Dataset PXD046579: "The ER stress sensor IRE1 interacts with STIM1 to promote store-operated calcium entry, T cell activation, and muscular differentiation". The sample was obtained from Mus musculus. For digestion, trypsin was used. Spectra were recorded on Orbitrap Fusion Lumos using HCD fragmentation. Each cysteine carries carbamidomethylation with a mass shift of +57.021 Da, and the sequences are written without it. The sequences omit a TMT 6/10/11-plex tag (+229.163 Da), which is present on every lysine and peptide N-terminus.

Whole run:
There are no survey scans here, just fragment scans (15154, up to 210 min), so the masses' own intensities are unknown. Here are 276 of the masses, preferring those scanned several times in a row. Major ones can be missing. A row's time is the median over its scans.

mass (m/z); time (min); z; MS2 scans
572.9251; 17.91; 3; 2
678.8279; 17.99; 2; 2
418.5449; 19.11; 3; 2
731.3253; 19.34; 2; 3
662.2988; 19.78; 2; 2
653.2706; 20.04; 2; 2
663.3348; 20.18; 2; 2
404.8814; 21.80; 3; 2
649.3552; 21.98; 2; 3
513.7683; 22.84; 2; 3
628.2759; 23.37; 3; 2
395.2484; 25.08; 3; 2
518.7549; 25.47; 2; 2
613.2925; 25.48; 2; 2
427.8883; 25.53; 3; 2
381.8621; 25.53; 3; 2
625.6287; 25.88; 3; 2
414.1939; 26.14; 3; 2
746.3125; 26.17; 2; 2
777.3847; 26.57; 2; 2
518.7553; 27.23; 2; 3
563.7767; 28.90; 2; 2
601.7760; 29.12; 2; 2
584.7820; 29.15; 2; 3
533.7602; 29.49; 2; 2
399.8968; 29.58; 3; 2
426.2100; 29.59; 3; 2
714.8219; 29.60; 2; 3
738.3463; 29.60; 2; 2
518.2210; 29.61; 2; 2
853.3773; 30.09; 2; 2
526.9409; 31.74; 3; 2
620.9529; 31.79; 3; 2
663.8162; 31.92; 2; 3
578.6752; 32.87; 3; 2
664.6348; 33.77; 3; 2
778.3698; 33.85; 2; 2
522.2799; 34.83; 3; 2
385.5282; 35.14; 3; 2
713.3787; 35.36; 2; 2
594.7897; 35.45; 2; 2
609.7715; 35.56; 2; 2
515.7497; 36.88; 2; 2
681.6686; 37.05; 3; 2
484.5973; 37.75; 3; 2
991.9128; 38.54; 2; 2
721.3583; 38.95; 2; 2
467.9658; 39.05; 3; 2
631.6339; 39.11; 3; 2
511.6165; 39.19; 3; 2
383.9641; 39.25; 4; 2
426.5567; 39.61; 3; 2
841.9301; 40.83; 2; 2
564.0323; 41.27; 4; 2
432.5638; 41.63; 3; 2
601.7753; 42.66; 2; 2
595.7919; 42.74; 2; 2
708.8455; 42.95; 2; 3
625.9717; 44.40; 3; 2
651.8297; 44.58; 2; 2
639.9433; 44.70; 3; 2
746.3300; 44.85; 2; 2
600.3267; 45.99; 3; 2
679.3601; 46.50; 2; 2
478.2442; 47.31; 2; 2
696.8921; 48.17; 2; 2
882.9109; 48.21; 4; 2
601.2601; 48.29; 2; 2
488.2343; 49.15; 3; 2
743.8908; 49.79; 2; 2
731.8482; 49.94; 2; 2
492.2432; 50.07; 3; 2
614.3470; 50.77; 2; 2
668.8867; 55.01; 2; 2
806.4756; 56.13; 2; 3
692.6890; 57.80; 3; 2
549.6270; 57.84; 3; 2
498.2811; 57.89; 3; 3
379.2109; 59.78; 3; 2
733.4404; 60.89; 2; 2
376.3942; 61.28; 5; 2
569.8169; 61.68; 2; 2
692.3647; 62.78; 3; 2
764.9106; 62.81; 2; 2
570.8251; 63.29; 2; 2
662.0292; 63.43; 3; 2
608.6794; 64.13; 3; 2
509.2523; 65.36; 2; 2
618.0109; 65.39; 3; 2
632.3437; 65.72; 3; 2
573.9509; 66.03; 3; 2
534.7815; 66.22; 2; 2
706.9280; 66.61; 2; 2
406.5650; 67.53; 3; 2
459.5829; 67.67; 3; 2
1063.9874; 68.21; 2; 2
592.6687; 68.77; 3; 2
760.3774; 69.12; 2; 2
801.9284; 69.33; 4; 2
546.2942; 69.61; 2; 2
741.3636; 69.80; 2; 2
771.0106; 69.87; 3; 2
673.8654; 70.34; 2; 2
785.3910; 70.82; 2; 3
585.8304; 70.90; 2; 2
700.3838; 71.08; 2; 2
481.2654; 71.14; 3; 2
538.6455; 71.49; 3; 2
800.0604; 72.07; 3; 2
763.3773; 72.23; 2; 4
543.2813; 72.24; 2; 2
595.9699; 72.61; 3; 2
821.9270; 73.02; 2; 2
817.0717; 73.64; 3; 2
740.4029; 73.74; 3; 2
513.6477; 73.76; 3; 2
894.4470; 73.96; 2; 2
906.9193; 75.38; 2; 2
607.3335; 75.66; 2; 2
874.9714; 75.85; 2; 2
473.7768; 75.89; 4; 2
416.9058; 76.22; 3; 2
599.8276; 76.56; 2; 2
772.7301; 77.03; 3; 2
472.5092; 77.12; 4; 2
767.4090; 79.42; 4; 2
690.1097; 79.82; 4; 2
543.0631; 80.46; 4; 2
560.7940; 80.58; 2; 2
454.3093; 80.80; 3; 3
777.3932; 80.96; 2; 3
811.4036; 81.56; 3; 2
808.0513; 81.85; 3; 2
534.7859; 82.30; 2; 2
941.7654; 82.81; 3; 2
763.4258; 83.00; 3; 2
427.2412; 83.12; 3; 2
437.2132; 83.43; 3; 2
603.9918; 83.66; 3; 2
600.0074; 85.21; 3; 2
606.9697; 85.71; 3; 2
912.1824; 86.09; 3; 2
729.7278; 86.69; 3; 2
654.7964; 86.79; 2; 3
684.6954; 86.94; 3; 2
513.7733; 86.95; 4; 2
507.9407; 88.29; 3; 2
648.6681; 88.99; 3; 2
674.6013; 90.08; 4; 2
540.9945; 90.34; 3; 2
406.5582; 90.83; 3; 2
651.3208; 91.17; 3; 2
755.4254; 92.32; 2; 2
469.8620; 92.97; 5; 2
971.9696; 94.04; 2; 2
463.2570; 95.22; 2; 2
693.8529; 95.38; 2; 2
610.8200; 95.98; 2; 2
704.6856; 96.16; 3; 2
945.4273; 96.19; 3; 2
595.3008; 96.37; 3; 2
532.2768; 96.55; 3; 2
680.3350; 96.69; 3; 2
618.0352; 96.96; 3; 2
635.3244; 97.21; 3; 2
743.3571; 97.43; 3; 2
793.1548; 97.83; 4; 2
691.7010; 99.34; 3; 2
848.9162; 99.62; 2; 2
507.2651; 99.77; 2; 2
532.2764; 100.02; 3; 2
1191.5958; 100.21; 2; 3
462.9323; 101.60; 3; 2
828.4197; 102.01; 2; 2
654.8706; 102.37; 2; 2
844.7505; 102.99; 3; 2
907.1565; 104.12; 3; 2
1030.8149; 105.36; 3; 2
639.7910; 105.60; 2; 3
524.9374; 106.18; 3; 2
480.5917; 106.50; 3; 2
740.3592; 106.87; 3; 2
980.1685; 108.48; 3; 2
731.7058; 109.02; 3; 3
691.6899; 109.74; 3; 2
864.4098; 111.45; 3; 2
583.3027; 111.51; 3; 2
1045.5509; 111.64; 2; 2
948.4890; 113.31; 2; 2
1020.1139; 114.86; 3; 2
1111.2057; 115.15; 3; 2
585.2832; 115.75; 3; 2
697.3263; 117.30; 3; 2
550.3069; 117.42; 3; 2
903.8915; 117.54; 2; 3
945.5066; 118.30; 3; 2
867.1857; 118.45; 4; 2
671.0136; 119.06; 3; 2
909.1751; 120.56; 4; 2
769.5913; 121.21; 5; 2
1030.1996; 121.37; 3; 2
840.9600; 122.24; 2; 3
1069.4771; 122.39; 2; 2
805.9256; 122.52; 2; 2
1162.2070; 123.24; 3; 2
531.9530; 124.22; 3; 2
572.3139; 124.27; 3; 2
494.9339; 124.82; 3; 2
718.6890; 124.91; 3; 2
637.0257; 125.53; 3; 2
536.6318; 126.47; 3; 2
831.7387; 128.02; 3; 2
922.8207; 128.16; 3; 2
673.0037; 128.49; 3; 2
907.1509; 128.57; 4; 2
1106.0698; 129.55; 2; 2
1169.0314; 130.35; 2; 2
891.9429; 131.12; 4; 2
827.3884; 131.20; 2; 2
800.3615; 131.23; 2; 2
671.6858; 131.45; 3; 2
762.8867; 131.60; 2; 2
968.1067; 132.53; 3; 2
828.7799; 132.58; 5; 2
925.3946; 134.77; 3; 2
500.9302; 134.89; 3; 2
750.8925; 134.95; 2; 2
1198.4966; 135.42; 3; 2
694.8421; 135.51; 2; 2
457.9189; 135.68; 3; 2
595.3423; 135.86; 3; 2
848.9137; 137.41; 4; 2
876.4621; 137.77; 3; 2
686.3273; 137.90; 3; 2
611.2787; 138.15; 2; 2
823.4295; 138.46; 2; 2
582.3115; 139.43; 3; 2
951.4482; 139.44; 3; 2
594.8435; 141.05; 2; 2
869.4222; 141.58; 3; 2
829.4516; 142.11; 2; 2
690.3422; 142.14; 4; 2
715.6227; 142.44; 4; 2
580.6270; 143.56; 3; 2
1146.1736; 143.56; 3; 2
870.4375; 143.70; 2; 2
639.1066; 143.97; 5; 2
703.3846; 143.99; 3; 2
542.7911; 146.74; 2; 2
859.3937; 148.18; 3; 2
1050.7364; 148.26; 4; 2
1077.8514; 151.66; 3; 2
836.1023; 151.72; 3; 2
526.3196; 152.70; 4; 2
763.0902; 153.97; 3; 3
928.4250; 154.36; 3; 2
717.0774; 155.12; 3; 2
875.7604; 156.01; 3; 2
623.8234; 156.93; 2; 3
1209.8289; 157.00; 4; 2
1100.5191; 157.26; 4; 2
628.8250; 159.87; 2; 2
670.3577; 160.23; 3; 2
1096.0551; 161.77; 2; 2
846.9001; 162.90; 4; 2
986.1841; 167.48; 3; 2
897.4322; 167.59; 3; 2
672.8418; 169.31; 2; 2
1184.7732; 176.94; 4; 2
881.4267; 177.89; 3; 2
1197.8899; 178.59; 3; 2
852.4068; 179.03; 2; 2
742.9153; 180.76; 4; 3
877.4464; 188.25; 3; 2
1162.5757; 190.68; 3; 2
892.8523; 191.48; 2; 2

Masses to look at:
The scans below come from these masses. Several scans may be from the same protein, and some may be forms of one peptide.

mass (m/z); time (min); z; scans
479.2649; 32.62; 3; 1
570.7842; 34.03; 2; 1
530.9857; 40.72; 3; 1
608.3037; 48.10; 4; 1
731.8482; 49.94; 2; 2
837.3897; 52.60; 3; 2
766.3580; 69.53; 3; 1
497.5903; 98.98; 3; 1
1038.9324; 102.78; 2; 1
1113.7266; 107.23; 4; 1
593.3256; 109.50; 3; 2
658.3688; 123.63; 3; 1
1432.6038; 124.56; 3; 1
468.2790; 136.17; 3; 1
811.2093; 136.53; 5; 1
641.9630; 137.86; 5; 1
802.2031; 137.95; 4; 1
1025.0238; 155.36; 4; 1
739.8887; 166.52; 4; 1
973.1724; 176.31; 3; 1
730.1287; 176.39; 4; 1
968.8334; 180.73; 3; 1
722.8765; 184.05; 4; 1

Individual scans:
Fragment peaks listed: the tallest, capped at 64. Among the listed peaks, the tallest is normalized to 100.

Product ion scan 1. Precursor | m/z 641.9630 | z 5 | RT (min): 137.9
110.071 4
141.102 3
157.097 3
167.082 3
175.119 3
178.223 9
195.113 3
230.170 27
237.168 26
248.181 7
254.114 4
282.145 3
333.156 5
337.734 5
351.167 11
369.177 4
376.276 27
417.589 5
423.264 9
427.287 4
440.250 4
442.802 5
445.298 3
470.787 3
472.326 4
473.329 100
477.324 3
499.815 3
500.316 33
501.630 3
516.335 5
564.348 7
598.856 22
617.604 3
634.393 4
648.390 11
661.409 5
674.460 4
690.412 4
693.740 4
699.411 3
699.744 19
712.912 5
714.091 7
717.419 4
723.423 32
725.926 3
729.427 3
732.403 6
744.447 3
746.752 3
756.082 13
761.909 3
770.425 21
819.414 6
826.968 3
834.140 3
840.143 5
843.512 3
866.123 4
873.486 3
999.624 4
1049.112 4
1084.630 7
Ions assigned: 376.276 -> y1+, 473.329 -> y2+, 237.168 -> y2++, 843.512 -> y6+, 470.787 -> y7++, 674.460 -> b2+, 337.734 -> b2++, 442.802 -> b4++, 999.624 -> b5+, 500.316 -> b5++, 564.348 -> b6++, 819.414 -> b10++, 732.403 -> b13+++, 756.082 -> b14+++, 598.856 -> b7-H3PO4++, 648.390 -> b8-H3PO4++, 712.912 -> b9-H3PO4++, 770.425 -> b10-H3PO4++, 826.968 -> b11-H3PO4++, 1049.112 -> b13-H3PO4++, 1084.630 -> b14-H3PO4++, 195.113 -> internal PP, 282.145 -> internal PPS, 369.177 -> internal PPSS, 427.287 -> internal SK-H2O, 445.298 -> internal SK, 516.335 -> internal SKA, 230.170 -> cleaved tag
Proposed peptides:
* SKPLDQS[Phospho]VEDLSKAPPSSVPK (0.99)
Source protein: Formin-like protein 1 (Fmnl1, Q9JL26)

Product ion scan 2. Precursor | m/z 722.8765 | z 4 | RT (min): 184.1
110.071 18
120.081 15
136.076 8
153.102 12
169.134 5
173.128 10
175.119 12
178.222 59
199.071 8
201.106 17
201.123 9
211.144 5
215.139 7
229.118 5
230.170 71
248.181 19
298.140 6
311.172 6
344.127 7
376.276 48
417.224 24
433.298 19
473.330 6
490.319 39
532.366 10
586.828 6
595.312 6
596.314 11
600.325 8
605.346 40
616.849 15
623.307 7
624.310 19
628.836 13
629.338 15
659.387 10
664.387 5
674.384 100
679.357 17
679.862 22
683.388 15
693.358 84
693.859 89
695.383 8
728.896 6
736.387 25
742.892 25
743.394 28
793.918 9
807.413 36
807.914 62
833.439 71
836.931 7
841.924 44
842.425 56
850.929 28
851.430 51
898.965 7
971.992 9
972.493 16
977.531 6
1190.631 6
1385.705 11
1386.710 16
Ions assigned: 376.276 -> y1+, 490.319 -> y2+, 605.346 -> y3+, 736.387 -> y4+, 833.439 -> y5+, 417.224 -> y5++, 600.325 -> b8++, 628.836 -> b9++, 1385.705 -> b10+, 693.358 -> b10++, 742.892 -> b11++, 807.413 -> b12++, 850.929 -> b13++, 971.992 -> b15++, 629.338 -> y9-H2O++, 1386.710 -> y10-H2O+, 693.859 -> y10-H2O++, 743.394 -> y11-H2O++, 807.914 -> y12-H2O++, 841.924 -> b13-H2O++, 898.965 -> b14-NH3++, 173.128 -> internal SI-CO, 201.123 -> internal SI, 211.144 -> internal LP, 229.118 -> internal EV, 344.127 -> internal PMD, 120.081 -> F immonium, 136.076 -> Y immonium, 230.170 -> cleaved tag, 842.425 -> b13-H2O++ M+1, 851.430 -> b13++ M+1, 972.493 -> b15++ M+1
Proposed peptides:
* IREYFGGFGEVESIELPMDNK (0.99)
Source protein: Heterogeneous nuclear ribonucleoprotein D0 (Hnrnpd, Q60668)

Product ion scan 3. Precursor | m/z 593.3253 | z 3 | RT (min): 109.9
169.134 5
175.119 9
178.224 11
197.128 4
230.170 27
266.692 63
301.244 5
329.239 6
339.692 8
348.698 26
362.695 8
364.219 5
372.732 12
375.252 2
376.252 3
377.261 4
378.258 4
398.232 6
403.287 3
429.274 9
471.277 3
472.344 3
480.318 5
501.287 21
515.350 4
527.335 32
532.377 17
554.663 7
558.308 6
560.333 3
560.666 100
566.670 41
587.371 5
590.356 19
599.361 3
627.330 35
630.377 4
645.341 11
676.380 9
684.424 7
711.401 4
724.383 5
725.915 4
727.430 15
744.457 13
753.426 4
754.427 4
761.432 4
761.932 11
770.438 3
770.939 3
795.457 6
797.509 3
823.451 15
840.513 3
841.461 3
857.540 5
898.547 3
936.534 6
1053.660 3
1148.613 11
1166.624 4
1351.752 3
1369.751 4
Ions assigned: 175.119 -> y1+, 532.377 -> y2+, 266.692 -> y2++, 744.457 -> y4+, 372.732 -> y4++, 857.540 -> y5+, 429.274 -> y5++, 1053.660 -> y7+, 527.335 -> y7++, 329.239 -> b1+, 501.287 -> b3+, 558.308 -> b4+, 515.350 -> y2-NH3+, 630.377 -> y3-NH3+, 727.430 -> y4-NH3+, 364.219 -> y4-NH3++, 840.513 -> y5-NH3+, 590.356 -> y9-H3PO4++, 1351.752 -> y11-H3PO4+, 676.380 -> y11-H3PO4++, 627.330 -> b5-H3PO4+, 724.383 -> b6-H3PO4+, 823.451 -> b7-H3PO4+, 936.534 -> b8-H3PO4+, 1148.613 -> b10-H3PO4+, 301.244 -> a1+, 560.666 -> p-H3PO4+++, 169.134 -> internal PV-CO, 197.128 -> internal PV, 230.170 -> cleaved tag
Proposed peptides:
* VGDGS[Phospho]PVLPDKR (0.99)
Source protein: ADP-ribosylation factor-like protein 6-interacting protein 6 (Arl6ip6, Q8BH07)

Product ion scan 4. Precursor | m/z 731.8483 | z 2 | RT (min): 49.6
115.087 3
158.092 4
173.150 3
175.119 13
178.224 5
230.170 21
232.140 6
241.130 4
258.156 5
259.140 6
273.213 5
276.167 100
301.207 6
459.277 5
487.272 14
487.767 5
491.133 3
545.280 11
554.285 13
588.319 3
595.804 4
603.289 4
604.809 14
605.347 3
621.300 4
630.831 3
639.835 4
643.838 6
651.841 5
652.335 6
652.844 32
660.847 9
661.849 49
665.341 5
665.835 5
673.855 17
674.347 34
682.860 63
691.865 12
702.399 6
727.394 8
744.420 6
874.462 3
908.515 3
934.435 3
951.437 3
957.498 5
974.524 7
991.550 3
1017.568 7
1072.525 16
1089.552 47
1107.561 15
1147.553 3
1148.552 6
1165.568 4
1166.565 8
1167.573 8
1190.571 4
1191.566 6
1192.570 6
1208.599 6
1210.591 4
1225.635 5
Ions assigned: 175.119 -> y1+, 276.167 -> y2+, 301.207 -> b1+, 487.272 -> b3+, 588.319 -> b4+, 744.420 -> b5+, 158.092 -> y1-NH3+, 258.156 -> y2-H2O+, 259.140 -> y2-NH3+, 621.300 -> y5-H3PO4+, 727.394 -> b5-NH3+, 874.462 -> b6-NH3+, 974.524 -> b7-H3PO4+, 487.767 -> b7-H3PO4++, 1089.552 -> b8-H3PO4+, 545.280 -> b8-H3PO4++, 595.804 -> b9-H3PO4++, 273.213 -> a1+, 459.277 -> a3+, 682.860 -> p-H3PO4++, 230.170 -> cleaved tag
Proposed peptides:
* AGETRFT[Phospho]DTR (0.99)
Source protein: Elongation factor 2 (Eef2, P58252)

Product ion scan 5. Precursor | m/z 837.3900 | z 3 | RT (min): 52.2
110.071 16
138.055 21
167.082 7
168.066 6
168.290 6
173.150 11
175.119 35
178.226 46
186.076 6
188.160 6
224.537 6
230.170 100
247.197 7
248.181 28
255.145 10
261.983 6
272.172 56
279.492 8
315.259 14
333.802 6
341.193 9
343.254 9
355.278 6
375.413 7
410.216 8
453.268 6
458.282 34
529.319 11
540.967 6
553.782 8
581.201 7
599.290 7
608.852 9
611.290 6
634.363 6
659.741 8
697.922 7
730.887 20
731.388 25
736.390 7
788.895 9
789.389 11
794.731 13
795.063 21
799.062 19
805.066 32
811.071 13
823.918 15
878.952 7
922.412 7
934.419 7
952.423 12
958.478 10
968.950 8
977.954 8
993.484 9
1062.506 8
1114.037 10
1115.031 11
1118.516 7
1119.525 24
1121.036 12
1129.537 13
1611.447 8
Ions assigned: 175.119 -> y1+, 272.172 -> y2+, 343.254 -> b1+, 458.282 -> b2+, 529.319 -> b3+, 608.852 -> b7++, 730.887 -> b9++, 823.918 -> b11++, 255.145 -> y2-NH3+, 341.193 -> y3-H3PO4+, 952.423 -> y9-H3PO4+, 977.954 -> y16-H3PO4++, 315.259 -> a1+, 110.071 -> H immonium, 230.170 -> cleaved tag, 731.388 -> b9++ M+1
Proposed peptides:
* IDASKNEEDEGHSNSS[Phospho]PR (0.95)
Source protein: Heterogeneous nuclear ribonucleoprotein D0 (Hnrnpd, Q60668)

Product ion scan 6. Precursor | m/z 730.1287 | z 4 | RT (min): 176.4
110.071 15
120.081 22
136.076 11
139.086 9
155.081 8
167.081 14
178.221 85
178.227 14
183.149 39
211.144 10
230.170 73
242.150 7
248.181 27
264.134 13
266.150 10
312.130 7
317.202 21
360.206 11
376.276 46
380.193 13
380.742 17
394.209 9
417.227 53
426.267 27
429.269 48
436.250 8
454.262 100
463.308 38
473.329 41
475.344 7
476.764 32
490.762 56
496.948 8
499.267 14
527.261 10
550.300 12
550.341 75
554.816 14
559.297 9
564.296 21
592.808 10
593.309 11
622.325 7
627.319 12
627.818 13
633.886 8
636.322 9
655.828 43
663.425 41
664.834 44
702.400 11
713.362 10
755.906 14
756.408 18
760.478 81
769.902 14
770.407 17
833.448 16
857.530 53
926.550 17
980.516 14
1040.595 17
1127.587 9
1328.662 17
Ions assigned: 376.276 -> y1+, 463.308 -> y2+, 550.341 -> y3+, 663.425 -> y4+, 760.478 -> y5+, 380.742 -> y5++, 857.530 -> y6+, 429.269 -> y6++, 317.202 -> b1+, 454.262 -> b2+, 360.206 -> b5++, 833.448 -> b6+, 417.227 -> b6++, 980.516 -> b7+, 490.762 -> b7++, 1127.587 -> b8+, 564.296 -> b8++, 592.808 -> b9++, 636.322 -> b10++, 1328.662 -> b11+, 664.834 -> b11++, 713.362 -> b12++, 769.902 -> b13++, 926.550 -> y7-H3PO4+, 1040.595 -> y8-H3PO4+, 436.250 -> b2-H2O+, 627.319 -> b10-H2O++, 655.828 -> b11-H2O++, 426.267 -> a2+, 155.081 -> internal GP, 183.149 -> internal PI-CO, 211.144 -> internal PI, 242.150 -> internal LQ, 266.150 -> internal PPA, 380.193 -> internal PPAN, 527.261 -> internal PPANF, 110.071 -> H immonium, 120.081 -> F immonium, 230.170 -> cleaved tag, 593.309 -> b9++ M+1, 627.818 -> b10-H2O++ M+1, 770.407 -> b13++ M+1
Proposed peptides:
* SHPPANFFGSGPILQNS[Phospho]PPLSSK (0.99)
Source protein: Transforming acidic coiled-coil-containing protein 1 (Tacc1, Q6Y685)

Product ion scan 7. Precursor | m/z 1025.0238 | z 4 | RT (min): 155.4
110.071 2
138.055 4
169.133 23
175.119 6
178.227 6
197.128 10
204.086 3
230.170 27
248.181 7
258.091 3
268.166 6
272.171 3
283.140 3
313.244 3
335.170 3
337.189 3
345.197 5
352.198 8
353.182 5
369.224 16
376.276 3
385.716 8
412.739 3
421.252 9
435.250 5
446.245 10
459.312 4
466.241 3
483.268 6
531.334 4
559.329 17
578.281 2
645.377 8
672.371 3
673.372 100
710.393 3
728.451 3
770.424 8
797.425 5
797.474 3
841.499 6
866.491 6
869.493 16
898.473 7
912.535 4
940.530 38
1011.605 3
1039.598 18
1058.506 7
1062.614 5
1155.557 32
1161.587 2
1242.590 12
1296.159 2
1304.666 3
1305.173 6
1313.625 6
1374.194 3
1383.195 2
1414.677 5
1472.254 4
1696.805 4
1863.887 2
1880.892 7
Ions assigned: 175.119 -> y1+, 272.171 -> y2+, 369.224 -> y3+, 483.268 -> y4+, 710.393 -> y6+, 797.425 -> y7+, 898.473 -> y8+, 1058.506 -> y9+, 1155.557 -> y10+, 578.281 -> y10++, 1242.590 -> y11+, 1313.625 -> y12+, 1414.677 -> y13+, 1696.805 -> y16+, 1880.892 -> y18+, 1304.666 -> y23++, 345.197 -> b1+, 446.245 -> b2+, 559.329 -> b3+, 673.372 -> b4+, 770.424 -> b5+, 869.493 -> b6+, 940.530 -> b7+, 1039.598 -> b8+, 352.198 -> y3-NH3+, 466.241 -> y4-NH3+, 1161.587 -> y20-NH3++, 1296.159 -> y23-NH3++, 531.334 -> a3+, 645.377 -> a4+, 841.499 -> a6+, 912.535 -> a7+, 1011.605 -> a8+, 169.133 -> internal PV-CO, 197.128 -> internal PV, 258.091 -> internal PC, 268.166 -> internal PVA, 283.140 -> internal PAN, 353.182 -> internal PSPA, 459.312 -> internal TK, 728.451 -> internal PTATK, 230.170 -> cleaved tag, 1305.173 -> y23++ M+1
Proposed peptides:
* DTLNPVAVPVSS[Phospho]PTATKPSPANTASPCTSNINPPR (0.75)
* DTLNPVAVPVS[Phospho]SPTATKPSPANTASPCTSNINPPR (0.15)
The fragments leave the site open.
Source protein: La-related protein 4 (Larp4, Q8BWW4)

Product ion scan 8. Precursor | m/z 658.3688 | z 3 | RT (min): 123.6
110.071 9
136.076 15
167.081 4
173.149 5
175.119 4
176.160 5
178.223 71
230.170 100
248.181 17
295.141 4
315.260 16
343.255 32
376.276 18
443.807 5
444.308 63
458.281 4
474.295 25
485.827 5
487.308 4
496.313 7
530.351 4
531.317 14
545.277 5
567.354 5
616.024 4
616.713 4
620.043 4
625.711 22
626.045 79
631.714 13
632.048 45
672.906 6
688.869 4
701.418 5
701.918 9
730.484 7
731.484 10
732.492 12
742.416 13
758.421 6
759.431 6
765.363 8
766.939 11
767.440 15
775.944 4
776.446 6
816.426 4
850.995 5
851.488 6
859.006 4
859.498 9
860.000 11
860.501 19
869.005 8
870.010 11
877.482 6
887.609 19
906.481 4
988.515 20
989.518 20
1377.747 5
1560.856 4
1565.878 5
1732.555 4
Ions assigned: 376.276 -> y1+, 887.609 -> y4+, 444.308 -> y4++, 343.255 -> b1+, 474.295 -> b2+, 531.317 -> b3+, 742.416 -> b5+, 485.827 -> y5-H3PO4++, 567.354 -> y6-H3PO4++, 672.906 -> y8-H3PO4++, 701.418 -> y9-H3PO4++, 766.939 -> y10-H3PO4++, 988.515 -> b7-H3PO4+, 315.260 -> a1+, 625.711 -> p-H3PO4+++, 136.076 -> Y immonium, 230.170 -> cleaved tag, 767.440 -> y10-H3PO4++ M+1, 989.518 -> b7-H3PO4+ M+1
Proposed peptides:
* IMGPNYT[Phospho]PGKK (0.99)
Source protein: Elongation factor 2 (Eef2, P58252)

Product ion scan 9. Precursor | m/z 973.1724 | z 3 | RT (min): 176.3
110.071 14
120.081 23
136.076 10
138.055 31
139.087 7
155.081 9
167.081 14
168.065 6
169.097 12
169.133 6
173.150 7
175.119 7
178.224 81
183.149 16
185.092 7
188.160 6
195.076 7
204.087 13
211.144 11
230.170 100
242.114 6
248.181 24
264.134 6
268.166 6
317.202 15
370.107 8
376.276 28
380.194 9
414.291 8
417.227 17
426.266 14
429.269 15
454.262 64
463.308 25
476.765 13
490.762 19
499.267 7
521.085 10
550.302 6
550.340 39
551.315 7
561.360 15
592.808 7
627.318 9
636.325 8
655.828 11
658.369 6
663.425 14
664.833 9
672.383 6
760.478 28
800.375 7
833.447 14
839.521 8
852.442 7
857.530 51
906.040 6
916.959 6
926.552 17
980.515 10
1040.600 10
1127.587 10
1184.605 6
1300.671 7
The same neutral mass as scan 6, in a different charge state and at about the same time. Shared peaks include that scan's b11++, y1+, y2+, y3+, y4+, y5+, y6+ and y6++.
Ions assigned: 376.276 -> y1+, 463.308 -> y2+, 550.340 -> y3+, 663.425 -> y4+, 760.478 -> y5+, 857.530 -> y6+, 429.269 -> y6++, 317.202 -> b1+, 454.262 -> b2+, 551.315 -> b3+, 833.447 -> b6+, 417.227 -> b6++, 980.515 -> b7+, 490.762 -> b7++, 1127.587 -> b8+, 1184.605 -> b9+, 592.808 -> b9++, 636.325 -> b10++, 664.833 -> b11++, 839.521 -> y6-H2O+, 926.552 -> y7-H3PO4+, 1040.600 -> y8-H3PO4+, 627.318 -> b10-H2O++, 655.828 -> b11-H2O++, 426.266 -> a2+, 155.081 -> internal GP, 169.097 -> internal PA, 183.149 -> internal PI-CO, 211.144 -> internal PI, 242.114 -> internal SGP, 268.166 -> internal GPI, 380.194 -> internal PPAN, 110.071 -> H immonium, 120.081 -> F immonium, 230.170 -> cleaved tag
Proposed peptides:
* SHPPANFFGSGPILQNS[Phospho]PPLSSK (0.99)
Source protein: Transforming acidic coiled-coil-containing protein 1 (Tacc1, Q6Y685)

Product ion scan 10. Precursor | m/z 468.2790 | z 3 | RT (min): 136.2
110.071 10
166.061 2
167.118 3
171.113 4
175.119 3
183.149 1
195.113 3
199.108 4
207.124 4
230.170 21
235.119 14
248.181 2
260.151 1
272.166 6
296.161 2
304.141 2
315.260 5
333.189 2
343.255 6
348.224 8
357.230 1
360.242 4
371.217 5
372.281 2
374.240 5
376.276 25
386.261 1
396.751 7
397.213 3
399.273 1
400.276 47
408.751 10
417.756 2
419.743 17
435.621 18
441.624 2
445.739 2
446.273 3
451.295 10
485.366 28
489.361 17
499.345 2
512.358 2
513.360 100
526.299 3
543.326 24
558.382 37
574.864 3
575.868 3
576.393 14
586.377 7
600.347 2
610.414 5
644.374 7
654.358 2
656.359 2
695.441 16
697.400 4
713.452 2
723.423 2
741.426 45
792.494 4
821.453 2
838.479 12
Ions assigned: 376.276 -> y1+, 489.361 -> y2+, 656.359 -> y3+, 397.213 -> y4++, 445.739 -> y5++, 343.255 -> b1+, 400.276 -> b2+, 513.360 -> b3+, 610.414 -> b4+, 374.240 -> b5++, 558.382 -> y3-H3PO4+, 695.441 -> y4-H3PO4+, 348.224 -> y4-H3PO4++, 792.494 -> y5-H3PO4+, 396.751 -> y5-H3PO4++, 408.751 -> b6-H3PO4++, 315.260 -> a1+, 372.281 -> a2+, 485.366 -> a3+, 435.621 -> p-H3PO4+++, 171.113 -> internal GL, 207.124 -> internal PH-CO, 235.119 -> internal PH, 110.071 -> H immonium, 230.170 -> cleaved tag
Proposed peptides:
* IGLPHS[Phospho]IK (0.99)
Source protein: RNA-binding protein 39 (Rbm39, Q8VH51)

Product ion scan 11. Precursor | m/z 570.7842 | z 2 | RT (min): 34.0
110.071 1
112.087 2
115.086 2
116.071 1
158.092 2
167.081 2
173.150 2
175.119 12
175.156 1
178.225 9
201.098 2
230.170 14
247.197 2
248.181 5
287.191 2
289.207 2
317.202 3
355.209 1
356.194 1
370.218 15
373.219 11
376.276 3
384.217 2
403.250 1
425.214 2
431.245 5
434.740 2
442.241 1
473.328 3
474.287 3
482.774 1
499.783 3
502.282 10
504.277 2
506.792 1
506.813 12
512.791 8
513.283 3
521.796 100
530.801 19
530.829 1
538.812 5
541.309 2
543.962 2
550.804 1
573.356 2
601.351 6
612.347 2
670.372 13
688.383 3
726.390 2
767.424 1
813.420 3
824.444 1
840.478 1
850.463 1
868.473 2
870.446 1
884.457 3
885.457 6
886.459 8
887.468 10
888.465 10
Ions assigned: 175.119 -> y1+, 373.219 -> y3+, 317.202 -> b1+, 431.245 -> b2+, 502.282 -> b3+, 601.351 -> b4+, 158.092 -> y1-NH3+, 355.209 -> y3-H2O+, 356.194 -> y3-NH3+, 442.241 -> y4-H3PO4+, 541.309 -> y5-H3PO4+, 612.347 -> y6-H3PO4+, 726.390 -> y7-H3PO4+, 670.372 -> b5-H3PO4+, 767.424 -> b6-H3PO4+, 868.473 -> b7-H3PO4+, 289.207 -> a1+, 403.250 -> a2+, 474.287 -> a3+, 573.356 -> a4+, 521.796 -> p-H3PO4++, 112.087 -> R-NH3 immonium, 230.170 -> cleaved tag
Proposed peptides:
* SNAVS[Phospho]PTR (0.99)
Source protein: La-related protein 4 (Larp4, Q8BWW4)

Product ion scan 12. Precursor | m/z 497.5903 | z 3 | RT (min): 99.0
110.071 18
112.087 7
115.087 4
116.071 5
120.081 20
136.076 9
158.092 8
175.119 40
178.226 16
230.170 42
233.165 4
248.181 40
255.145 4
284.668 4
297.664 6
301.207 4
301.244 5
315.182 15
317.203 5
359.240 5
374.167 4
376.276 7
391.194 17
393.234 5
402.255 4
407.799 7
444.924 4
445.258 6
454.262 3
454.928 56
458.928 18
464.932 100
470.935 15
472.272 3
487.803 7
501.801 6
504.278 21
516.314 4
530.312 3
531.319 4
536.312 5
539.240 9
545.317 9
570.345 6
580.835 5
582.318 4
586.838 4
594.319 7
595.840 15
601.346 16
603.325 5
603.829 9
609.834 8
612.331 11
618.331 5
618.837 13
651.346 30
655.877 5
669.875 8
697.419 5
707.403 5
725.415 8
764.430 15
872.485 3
Ions assigned: 175.119 -> y1+, 391.194 -> y3+, 504.278 -> y4+, 651.346 -> y5+, 764.430 -> y6+, 317.203 -> b1+, 158.092 -> y1-NH3+, 374.167 -> y3-NH3+, 315.182 -> b4-H3PO4++, 445.258 -> b6-H3PO4++, 501.801 -> b7-H3PO4++, 545.317 -> b8-H3PO4++, 609.834 -> b9-H3PO4++, 464.932 -> p-H3PO4+++, 112.087 -> R-NH3 immonium, 120.081 -> F immonium, 230.170 -> cleaved tag
Proposed peptides:
* SS[Phospho]SRIFLSER (0.50)
* SSS[Phospho]RIFLSER (0.35)
* S[Phospho]SSRIFLSER (0.10)
The fragments leave the site open.
Source protein: La-related protein 4 (Larp4, Q8BWW4)

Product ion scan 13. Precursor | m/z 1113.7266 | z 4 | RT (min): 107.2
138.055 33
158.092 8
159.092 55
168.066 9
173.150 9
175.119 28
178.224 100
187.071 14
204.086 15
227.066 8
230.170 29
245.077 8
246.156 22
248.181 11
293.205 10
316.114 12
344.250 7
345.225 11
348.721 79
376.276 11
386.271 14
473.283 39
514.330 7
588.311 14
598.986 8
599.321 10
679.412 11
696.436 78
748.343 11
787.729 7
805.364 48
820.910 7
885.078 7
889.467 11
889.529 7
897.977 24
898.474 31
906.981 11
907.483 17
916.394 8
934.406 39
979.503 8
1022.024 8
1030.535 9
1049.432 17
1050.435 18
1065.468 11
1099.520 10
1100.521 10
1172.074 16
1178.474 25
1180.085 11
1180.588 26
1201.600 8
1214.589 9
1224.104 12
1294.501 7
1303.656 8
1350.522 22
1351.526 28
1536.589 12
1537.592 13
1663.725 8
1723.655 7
Ions assigned: 175.119 -> y1+, 246.156 -> y2+, 345.225 -> y3+, 473.283 -> y4+, 588.311 -> y5+, 748.343 -> y6+, 805.364 -> y7+, 934.406 -> y8+, 1049.432 -> y9+, 1178.474 -> y10+, 1350.522 -> y12+, 1536.589 -> y14+, 386.271 -> b1+, 514.330 -> b2+, 158.092 -> y1-NH3+, 916.394 -> y8-H2O+, 696.436 -> b4-H3PO4+, 348.721 -> b4-H3PO4++, 897.977 -> b15-H3PO4++, 979.503 -> b16-H3PO4++, 1180.085 -> b20-H3PO4++, 187.071 -> internal GE, 227.066 -> internal DE-H2O, 245.077 -> internal DE, 316.114 -> internal EGE, 159.092 -> W immonium, 230.170 -> cleaved tag, 898.474 -> b15-H3PO4++ M+1, 1050.435 -> y9+ M+1, 1180.588 -> b20-H3PO4++ M+1, 1351.526 -> y12+ M+1, 1537.592 -> y14+ M+1
Proposed peptides:
* RQVT[Phospho]PGPATRPGYSDYTQGDSWGEGEGDEDEGCDQVAR (0.98)
Source protein: ADP-ribosylation factor-like protein 6-interacting protein 6 (Arl6ip6, Q8BH07)

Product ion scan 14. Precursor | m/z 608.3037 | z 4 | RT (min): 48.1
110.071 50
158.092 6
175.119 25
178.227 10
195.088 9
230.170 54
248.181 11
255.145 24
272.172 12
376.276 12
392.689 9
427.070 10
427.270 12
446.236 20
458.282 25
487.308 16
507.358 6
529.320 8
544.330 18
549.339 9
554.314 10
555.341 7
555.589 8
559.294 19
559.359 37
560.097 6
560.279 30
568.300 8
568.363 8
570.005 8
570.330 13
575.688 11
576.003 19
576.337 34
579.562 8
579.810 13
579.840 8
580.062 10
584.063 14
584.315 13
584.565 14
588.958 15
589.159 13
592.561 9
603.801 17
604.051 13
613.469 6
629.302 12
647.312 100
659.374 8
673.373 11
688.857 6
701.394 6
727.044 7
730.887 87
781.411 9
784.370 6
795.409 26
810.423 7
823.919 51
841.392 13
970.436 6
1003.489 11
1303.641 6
Against scan 5, this peptide measures about 79.96 Da lighter. Shared peaks include scan 5's b2+, b3+, b9++, b11++, y1+ and y2+.
Ions assigned: 175.119 -> y1+, 272.172 -> y2+, 446.236 -> y4+, 560.279 -> y5+, 647.312 -> y6+, 784.370 -> y7+, 392.689 -> y7++, 841.392 -> y8+, 970.436 -> y9+, 458.282 -> b2+, 529.320 -> b3+, 487.308 -> b5++, 544.330 -> b6++, 673.373 -> b8++, 730.887 -> b9++, 795.409 -> b10++, 823.919 -> b11++, 158.092 -> y1-NH3+, 255.145 -> y2-NH3+, 629.302 -> y6-H2O+, 603.801 -> p-H2O++++, 604.051 -> p-NH3++++, 195.088 -> internal GH, 110.071 -> H immonium, 230.170 -> cleaved tag
Proposed peptides:
* IDASKNEEDEGHSNSSPR (0.99)
Source protein: Heterogeneous nuclear ribonucleoprotein D0 (Hnrnpd, Q60668)

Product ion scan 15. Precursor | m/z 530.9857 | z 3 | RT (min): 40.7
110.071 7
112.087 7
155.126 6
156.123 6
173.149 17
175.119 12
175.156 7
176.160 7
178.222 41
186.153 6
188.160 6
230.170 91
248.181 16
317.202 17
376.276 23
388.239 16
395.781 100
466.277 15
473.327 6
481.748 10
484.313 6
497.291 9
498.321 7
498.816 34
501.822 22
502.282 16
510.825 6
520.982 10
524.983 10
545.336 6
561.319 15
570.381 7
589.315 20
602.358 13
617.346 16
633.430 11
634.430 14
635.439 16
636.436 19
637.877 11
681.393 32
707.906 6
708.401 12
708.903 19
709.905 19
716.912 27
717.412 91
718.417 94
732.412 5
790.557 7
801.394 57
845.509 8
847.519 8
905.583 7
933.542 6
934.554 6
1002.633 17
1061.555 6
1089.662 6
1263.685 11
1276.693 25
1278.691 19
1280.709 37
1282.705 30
Ions assigned: 376.276 -> y1+, 790.557 -> y3+, 395.781 -> y3++, 905.583 -> y4+, 1002.633 -> y5+, 501.822 -> y5++, 1089.662 -> y6+, 545.336 -> y6++, 602.358 -> y7++, 637.877 -> y8++, 317.202 -> b1+, 388.239 -> b2+, 502.282 -> b3+, 589.315 -> b4+, 801.394 -> b6+, 561.319 -> a4+, 524.983 -> p-H2O+++, 230.170 -> cleaved tag
Proposed peptides:
* SANSPDGKK (0.99)
Source protein: Elongation factor 2 (Eef2, P58252)

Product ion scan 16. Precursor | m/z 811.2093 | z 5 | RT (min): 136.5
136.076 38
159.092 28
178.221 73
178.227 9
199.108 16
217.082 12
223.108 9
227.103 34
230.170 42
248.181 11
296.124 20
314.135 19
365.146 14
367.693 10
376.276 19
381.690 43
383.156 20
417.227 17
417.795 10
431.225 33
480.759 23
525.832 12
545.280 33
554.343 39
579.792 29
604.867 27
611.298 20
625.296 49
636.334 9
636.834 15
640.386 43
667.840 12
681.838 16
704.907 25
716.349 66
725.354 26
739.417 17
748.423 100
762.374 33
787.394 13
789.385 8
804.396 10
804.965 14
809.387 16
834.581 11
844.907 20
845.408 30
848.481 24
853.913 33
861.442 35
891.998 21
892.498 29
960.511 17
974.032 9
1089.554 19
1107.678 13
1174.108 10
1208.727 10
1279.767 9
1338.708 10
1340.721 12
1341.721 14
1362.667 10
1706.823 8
Ions assigned: 376.276 -> y1+, 834.581 -> y3+, 417.795 -> y3++, 525.832 -> y5++, 1107.678 -> y6+, 554.343 -> y6++, 1208.727 -> y7+, 604.867 -> y7++, 1279.767 -> y8+, 640.386 -> y8++, 704.907 -> y9++, 748.423 -> y10++, 804.965 -> y11++, 848.481 -> y12++, 891.998 -> y13++, 762.374 -> b4+, 381.690 -> b4++, 861.442 -> b5+, 431.225 -> b5++, 960.511 -> b6+, 480.759 -> b6++, 1089.554 -> b7+, 545.280 -> b7++, 625.296 -> b8++, 1362.667 -> b9+, 681.838 -> b9++, 725.354 -> b10++, 1706.823 -> b12+, 853.913 -> b12++, 739.417 -> y10-H2O++, 716.349 -> b10-H2O++, 809.387 -> b11-H2O++, 844.907 -> b12-H2O++, 199.108 -> internal PE-CO, 217.082 -> internal ES, 227.103 -> internal PE, 296.124 -> internal PES-H2O, 314.135 -> internal PES, 136.076 -> Y immonium, 159.092 -> W immonium, 230.170 -> cleaved tag, 845.408 -> b12-H2O++ M+1, 892.498 -> y13++ M+1
Proposed peptides:
* EHEHVVECISWAPESSYSSISEATGSETKK (0.99)
Source protein: Platelet-activating factor acetylhydrolase IB subunit beta (Pafah1b1, P63005)

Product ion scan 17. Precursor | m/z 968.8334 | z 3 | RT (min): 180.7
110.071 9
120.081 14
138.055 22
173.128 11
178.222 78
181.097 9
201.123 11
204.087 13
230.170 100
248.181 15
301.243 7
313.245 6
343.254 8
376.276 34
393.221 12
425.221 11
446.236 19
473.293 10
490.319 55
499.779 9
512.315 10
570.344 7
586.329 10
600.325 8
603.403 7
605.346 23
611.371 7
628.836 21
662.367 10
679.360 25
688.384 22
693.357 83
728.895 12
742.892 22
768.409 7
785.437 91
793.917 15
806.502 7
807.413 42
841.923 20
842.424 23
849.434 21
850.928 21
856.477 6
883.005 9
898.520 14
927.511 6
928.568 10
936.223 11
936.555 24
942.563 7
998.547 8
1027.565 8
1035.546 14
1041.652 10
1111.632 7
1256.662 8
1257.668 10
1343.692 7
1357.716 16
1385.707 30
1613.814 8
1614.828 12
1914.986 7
Against scan 2, this peptide measures about 16.00 Da heavier. Recurring here: scan 2's b10+, b10++, b11++, b12++, b13++, y1+, y2+ and y3+. Moved by the same mass, divided by the ion's charge: scan 2's y5+ to 849.434, y5++ to 425.221.
Ions assigned: 376.276 -> y1+, 490.319 -> y2+, 605.346 -> y3+, 849.434 -> y5+, 425.221 -> y5++, 343.254 -> b1+, 600.325 -> b8++, 1256.662 -> b9+, 628.836 -> b9++, 1385.707 -> b10+, 693.357 -> b10++, 742.892 -> b11++, 1613.814 -> b12+, 807.413 -> b12++, 850.928 -> b13++, 473.293 -> y2-NH3+, 688.384 -> y4-CH4SO+, 785.437 -> y5-CH4SO+, 393.221 -> y5-CH4SO++, 898.520 -> y6-CH4SO+, 1027.565 -> y7-CH4SO+, 611.371 -> b3-NH3+, 1035.546 -> b7-NH3+, 841.923 -> b13-H2O++, 1357.716 -> a10+, 173.128 -> internal SI-CO, 201.123 -> internal SI, 120.081 -> F immonium, 230.170 -> cleaved tag, 842.424 -> b13-H2O++ M+1, 1257.668 -> b9+ M+1, 1614.828 -> b12+ M+1
Proposed peptides:
* IREYFGGFGEVESIELPM[Oxidation]DNK (0.99)
Source protein: Heterogeneous nuclear ribonucleoprotein D0 (Hnrnpd, Q60668)

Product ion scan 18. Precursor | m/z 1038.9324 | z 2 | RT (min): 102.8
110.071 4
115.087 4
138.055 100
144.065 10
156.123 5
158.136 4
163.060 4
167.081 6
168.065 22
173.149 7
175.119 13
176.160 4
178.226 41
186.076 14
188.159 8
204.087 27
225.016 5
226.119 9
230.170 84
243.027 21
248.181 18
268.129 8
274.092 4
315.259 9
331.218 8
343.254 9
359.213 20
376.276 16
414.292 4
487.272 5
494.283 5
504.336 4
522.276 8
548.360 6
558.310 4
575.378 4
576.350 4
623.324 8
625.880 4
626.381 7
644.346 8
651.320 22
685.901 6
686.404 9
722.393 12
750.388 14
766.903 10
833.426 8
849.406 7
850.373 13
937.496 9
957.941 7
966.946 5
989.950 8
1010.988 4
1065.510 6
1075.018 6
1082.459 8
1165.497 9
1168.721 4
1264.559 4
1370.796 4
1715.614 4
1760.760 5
Ions assigned: 175.119 -> y1+, 850.373 -> y7+, 359.213 -> b1+, 522.276 -> b2+, 651.320 -> b3+, 750.388 -> b4+, 1082.459 -> y9-H3PO4+, 833.426 -> b5-CH4SO+, 331.218 -> a1+, 494.283 -> a2+, 623.324 -> a3+, 722.393 -> a4+, 230.170 -> cleaved tag
Proposed peptides:
* EYEVM[Oxidation]YS[Phospho]PSCETTR (0.98)
Source protein: La-related protein 4 (Larp4, Q8BWW4)

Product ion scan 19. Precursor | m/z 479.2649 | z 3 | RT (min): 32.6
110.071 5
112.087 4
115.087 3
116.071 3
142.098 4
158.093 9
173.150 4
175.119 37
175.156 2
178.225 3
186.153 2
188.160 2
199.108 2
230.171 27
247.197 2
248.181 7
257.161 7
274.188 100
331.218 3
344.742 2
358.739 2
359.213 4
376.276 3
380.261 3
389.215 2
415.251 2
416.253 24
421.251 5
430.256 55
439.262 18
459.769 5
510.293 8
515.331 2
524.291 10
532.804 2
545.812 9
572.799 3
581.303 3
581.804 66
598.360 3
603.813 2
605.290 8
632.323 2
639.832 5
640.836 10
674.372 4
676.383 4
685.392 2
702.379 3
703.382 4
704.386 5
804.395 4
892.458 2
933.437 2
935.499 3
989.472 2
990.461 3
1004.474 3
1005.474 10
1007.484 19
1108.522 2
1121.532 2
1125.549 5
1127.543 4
Ions assigned: 175.119 -> y1+, 274.188 -> y2+, 389.215 -> y3+, 605.290 -> y5+, 359.213 -> b1+, 358.739 -> b2++, 416.253 -> b3++, 459.769 -> b4++, 524.291 -> b5++, 581.804 -> b6++, 158.093 -> y1-NH3+, 257.161 -> y2-NH3+, 572.799 -> b6-H2O++, 331.218 -> a1+, 112.087 -> R-NH3 immonium, 230.171 -> cleaved tag
Proposed peptides:
* EKDSEDVR (0.99)
Source protein: La-related protein 4 (Larp4, Q8BWW4)

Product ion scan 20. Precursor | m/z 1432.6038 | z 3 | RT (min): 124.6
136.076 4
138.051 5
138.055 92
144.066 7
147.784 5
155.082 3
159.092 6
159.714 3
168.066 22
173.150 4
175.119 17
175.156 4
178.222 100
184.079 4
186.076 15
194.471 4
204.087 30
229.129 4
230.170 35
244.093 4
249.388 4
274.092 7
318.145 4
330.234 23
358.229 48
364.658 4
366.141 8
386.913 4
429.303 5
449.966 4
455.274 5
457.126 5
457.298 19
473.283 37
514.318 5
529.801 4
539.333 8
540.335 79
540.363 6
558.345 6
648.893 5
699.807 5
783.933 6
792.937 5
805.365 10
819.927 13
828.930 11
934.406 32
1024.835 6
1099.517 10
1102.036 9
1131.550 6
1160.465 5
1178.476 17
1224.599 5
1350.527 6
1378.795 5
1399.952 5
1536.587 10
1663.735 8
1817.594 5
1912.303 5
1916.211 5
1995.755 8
Ions assigned: 175.119 -> y1+, 473.283 -> y4+, 805.365 -> y7+, 934.406 -> y8+, 1178.476 -> y10+, 1350.527 -> y12+, 1536.587 -> y14+, 1995.755 -> y18+, 358.229 -> b1+, 457.298 -> b2+, 229.129 -> y2-NH3+, 455.274 -> y4-H2O+, 1160.465 -> y10-H2O+, 540.335 -> b3-H3PO4+, 819.927 -> b14-H3PO4++, 1102.036 -> b19-H3PO4++, 330.234 -> a1+, 429.303 -> a2+, 1399.952 -> p-H3PO4+++, 155.082 -> internal PG, 244.093 -> internal DQ, 318.145 -> internal PGY, 136.076 -> Y immonium, 159.092 -> W immonium, 230.170 -> cleaved tag
Proposed peptides:
* QVT[Phospho]PGPATRPGYSDYTQGDSWGEGEGDEDEGCDQVAR (0.35)
* QVTPGPATRPGYS[Phospho]DYTQGDSWGEGEGDEDEGCDQVAR (0.30)
* QVTPGPAT[Phospho]RPGYSDYTQGDSWGEGEGDEDEGCDQVAR (0.20)
* QVTPGPATRPGYSDYT[Phospho]QGDSWGEGEGDEDEGCDQVAR (0.05)
The fragments leave the site open.
Source protein: ADP-ribosylation factor-like protein 6-interacting protein 6 (Arl6ip6, Q8BH07)

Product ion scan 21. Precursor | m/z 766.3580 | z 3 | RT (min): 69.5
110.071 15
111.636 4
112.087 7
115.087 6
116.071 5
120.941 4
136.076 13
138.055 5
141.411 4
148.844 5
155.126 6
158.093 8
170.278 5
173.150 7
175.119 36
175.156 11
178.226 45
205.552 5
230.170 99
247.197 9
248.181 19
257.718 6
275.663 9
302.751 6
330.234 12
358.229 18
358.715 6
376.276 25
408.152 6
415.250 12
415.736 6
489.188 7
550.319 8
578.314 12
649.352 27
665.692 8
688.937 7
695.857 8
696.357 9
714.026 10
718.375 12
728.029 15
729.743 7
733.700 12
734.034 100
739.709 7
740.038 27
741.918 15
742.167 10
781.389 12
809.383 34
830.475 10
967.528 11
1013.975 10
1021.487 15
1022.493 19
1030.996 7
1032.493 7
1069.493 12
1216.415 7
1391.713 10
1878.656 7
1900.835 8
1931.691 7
Ions assigned: 175.119 -> y1+, 358.229 -> b1+, 415.250 -> b2+, 578.314 -> b3+, 649.352 -> b4+, 809.383 -> b5+, 1069.493 -> b7+, 158.093 -> y1-NH3+, 358.715 -> y4-H3PO4++, 830.475 -> y5-H3PO4+, 415.736 -> y5-H3PO4++, 967.528 -> y6-H3PO4+, 695.857 -> y9-H3PO4++, 330.234 -> a1+, 550.319 -> a3+, 781.389 -> a5+, 733.700 -> p-H3PO4+++, 110.071 -> H immonium, 112.087 -> R-NH3 immonium, 136.076 -> Y immonium, 230.170 -> cleaved tag, 696.357 -> y9-H3PO4++ M+1
Proposed peptides:
* QGYACPYYHNS[Phospho]KDR (0.99)
Source protein: RING finger protein unkempt homolog (Unk, Q8BL48)

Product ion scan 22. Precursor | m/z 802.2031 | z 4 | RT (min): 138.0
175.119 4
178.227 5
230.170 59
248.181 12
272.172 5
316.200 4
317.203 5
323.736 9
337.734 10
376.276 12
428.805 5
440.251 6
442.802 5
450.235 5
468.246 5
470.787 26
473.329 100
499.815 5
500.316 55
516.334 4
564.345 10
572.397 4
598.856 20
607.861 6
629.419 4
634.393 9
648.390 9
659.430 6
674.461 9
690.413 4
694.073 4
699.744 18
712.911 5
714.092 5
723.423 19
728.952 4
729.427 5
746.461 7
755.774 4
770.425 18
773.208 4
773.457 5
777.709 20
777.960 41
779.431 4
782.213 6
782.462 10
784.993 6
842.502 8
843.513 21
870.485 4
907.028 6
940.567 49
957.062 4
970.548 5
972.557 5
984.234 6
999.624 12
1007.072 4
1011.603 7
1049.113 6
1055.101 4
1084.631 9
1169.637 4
Same neutral mass as scan 1, at another charge and at about the same time. Recurring here: that scan's b4++, b5+, b5++, b6++, y1+, y2+, y6+ and y7++.
Ions assigned: 376.276 -> y1+, 473.329 -> y2+, 572.397 -> y3+, 659.430 -> y4+, 746.461 -> y5+, 843.513 -> y6+, 940.567 -> y7+, 470.787 -> y7++, 1011.603 -> y8+, 784.993 -> y11++, 842.502 -> y12++, 907.028 -> y13++, 317.203 -> b1+, 674.461 -> b2+, 337.734 -> b2++, 442.802 -> b4++, 999.624 -> b5+, 500.316 -> b5++, 564.345 -> b6++, 1055.101 -> y16-H3PO4++, 598.856 -> b7-H3PO4++, 648.390 -> b8-H3PO4++, 712.911 -> b9-H3PO4++, 770.425 -> b10-H3PO4++, 870.485 -> b12-H3PO4++, 1049.113 -> b13-H3PO4++, 1084.631 -> b14-H3PO4++, 777.709 -> p-H3PO4++++, 468.246 -> internal PPSSV, 516.334 -> internal SKA, 629.419 -> internal LSKA, 230.170 -> cleaved tag, 777.960 -> p-H3PO4++++ M+1
Proposed peptides:
* SKPLDQS[Phospho]VEDLSKAPPSSVPK (0.99)
Source protein: Formin-like protein 1 (Fmnl1, Q9JL26)

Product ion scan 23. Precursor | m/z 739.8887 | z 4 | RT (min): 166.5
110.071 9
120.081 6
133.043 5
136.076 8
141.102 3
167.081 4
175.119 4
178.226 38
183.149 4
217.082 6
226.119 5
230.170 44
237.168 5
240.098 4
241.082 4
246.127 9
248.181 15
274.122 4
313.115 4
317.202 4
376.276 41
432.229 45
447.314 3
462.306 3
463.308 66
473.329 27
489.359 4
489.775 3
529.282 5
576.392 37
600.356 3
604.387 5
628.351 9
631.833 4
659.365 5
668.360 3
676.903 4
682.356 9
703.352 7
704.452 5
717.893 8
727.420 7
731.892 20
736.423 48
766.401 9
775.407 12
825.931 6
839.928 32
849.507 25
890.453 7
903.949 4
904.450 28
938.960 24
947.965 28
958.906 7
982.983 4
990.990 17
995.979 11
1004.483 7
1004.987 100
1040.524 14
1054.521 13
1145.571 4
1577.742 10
Ions assigned: 376.276 -> y1+, 463.308 -> y2+, 576.392 -> y3+, 736.423 -> y4+, 849.507 -> y5+, 317.202 -> b1+, 432.229 -> b2+, 529.282 -> b3+, 628.351 -> b4+, 727.420 -> b5+, 631.833 -> b9++, 682.356 -> b10++, 731.892 -> b11++, 775.407 -> b12++, 839.928 -> b13++, 904.450 -> b14++, 947.965 -> b15++, 1004.987 -> b16++, 1054.521 -> b17++, 903.949 -> y14-NH3++, 766.401 -> b12-H2O++, 938.960 -> b15-H2O++, 995.979 -> b16-H2O++, 600.356 -> a4+, 217.082 -> internal SE, 246.127 -> internal LC-CO, 274.122 -> internal LC, 133.043 -> C(cam) immonium, 136.076 -> Y immonium, 230.170 -> cleaved tag
Proposed peptides:
* SDPVVSYRETVSEESNVLCLSK (0.99)
Source protein: Elongation factor 2 (Eef2, P58252)

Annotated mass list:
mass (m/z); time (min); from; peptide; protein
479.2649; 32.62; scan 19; EKDSEDVR; Larp4
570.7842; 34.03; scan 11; SNAVS[Phospho]PTR; Larp4
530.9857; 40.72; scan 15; SANSPDGKK; Eef2
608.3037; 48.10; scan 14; IDASKNEEDEGHSNSSPR; Hnrnpd
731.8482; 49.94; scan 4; AGETRFT[Phospho]DTR; Eef2
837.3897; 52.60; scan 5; IDASKNEEDEGHSNSS[Phospho]PR; Hnrnpd
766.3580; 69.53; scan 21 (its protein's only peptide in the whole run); QGYACPYYHNS[Phospho]KDR; Unk (rests on one peptide)
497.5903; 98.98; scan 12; SS[Phospho]SRIFLSER (site uncertain); Larp4
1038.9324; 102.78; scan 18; EYEVM[Oxidation]YS[Phospho]PSCETTR; Larp4
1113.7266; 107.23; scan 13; RQVT[Phospho]PGPATRPGYSDYTQGDSWGEGEGDEDEGCDQVAR; Arl6ip6
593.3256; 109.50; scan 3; VGDGS[Phospho]PVLPDKR; Arl6ip6
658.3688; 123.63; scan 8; IMGPNYT[Phospho]PGKK; Eef2
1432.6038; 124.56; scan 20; QVT[Phospho]PGPATRPGYSDYTQGDSWGEGEGDEDEGCDQVAR (site uncertain); Arl6ip6
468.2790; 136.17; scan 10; IGLPHS[Phospho]IK; Rbm39
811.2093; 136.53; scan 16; EHEHVVECISWAPESSYSSISEATGSETKK; Pafah1b1
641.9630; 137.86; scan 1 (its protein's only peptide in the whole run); SKPLDQS[Phospho]VEDLSKAPPSSVPK; Fmnl1 (rests on one peptide)
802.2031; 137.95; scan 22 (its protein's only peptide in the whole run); SKPLDQS[Phospho]VEDLSKAPPSSVPK; Fmnl1 (rests on one peptide)
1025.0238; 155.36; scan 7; DTLNPVAVPVSS[Phospho]PTATKPSPANTASPCTSNINPPR (site uncertain); Larp4
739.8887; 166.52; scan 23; SDPVVSYRETVSEESNVLCLSK; Eef2
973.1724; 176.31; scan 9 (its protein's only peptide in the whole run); SHPPANFFGSGPILQNS[Phospho]PPLSSK; Tacc1 (rests on one peptide)
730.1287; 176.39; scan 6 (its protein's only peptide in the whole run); SHPPANFFGSGPILQNS[Phospho]PPLSSK; Tacc1 (rests on one peptide)
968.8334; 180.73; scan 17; IREYFGGFGEVESIELPM[Oxidation]DNK; Hnrnpd
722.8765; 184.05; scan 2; IREYFGGFGEVESIELPMDNK; Hnrnpd

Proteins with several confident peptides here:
- Scans 2, 5, 14 and 17: 2 peptides of Heterogeneous nuclear ribonucleoprotein D0 (Hnrnpd, Q60668). These scans cover residues 68-85 and 198-218 of its 355 residues.
- Scans 3, 13 and 20: 3 peptides of ADP-ribosylation factor-like protein 6-interacting protein 6 (Arl6ip6, Q8BH07). These scans cover residues 16-53 and 76-87 of its 226 residues.
- Scans 4, 8, 15 and 23: 4 peptides of Elongation factor 2 (Eef2, P58252). These scans cover residues 51-60, 276-284, 429-439 and 573-594 of its 858 residues.
- Scans 7, 11, 12, 18 and 19: 5 peptides of La-related protein 4 (Larp4, Q8BWW4). These scans cover residues 63-76, 398-407, 509-516, 568-602 and 638-645 of its 719 residues.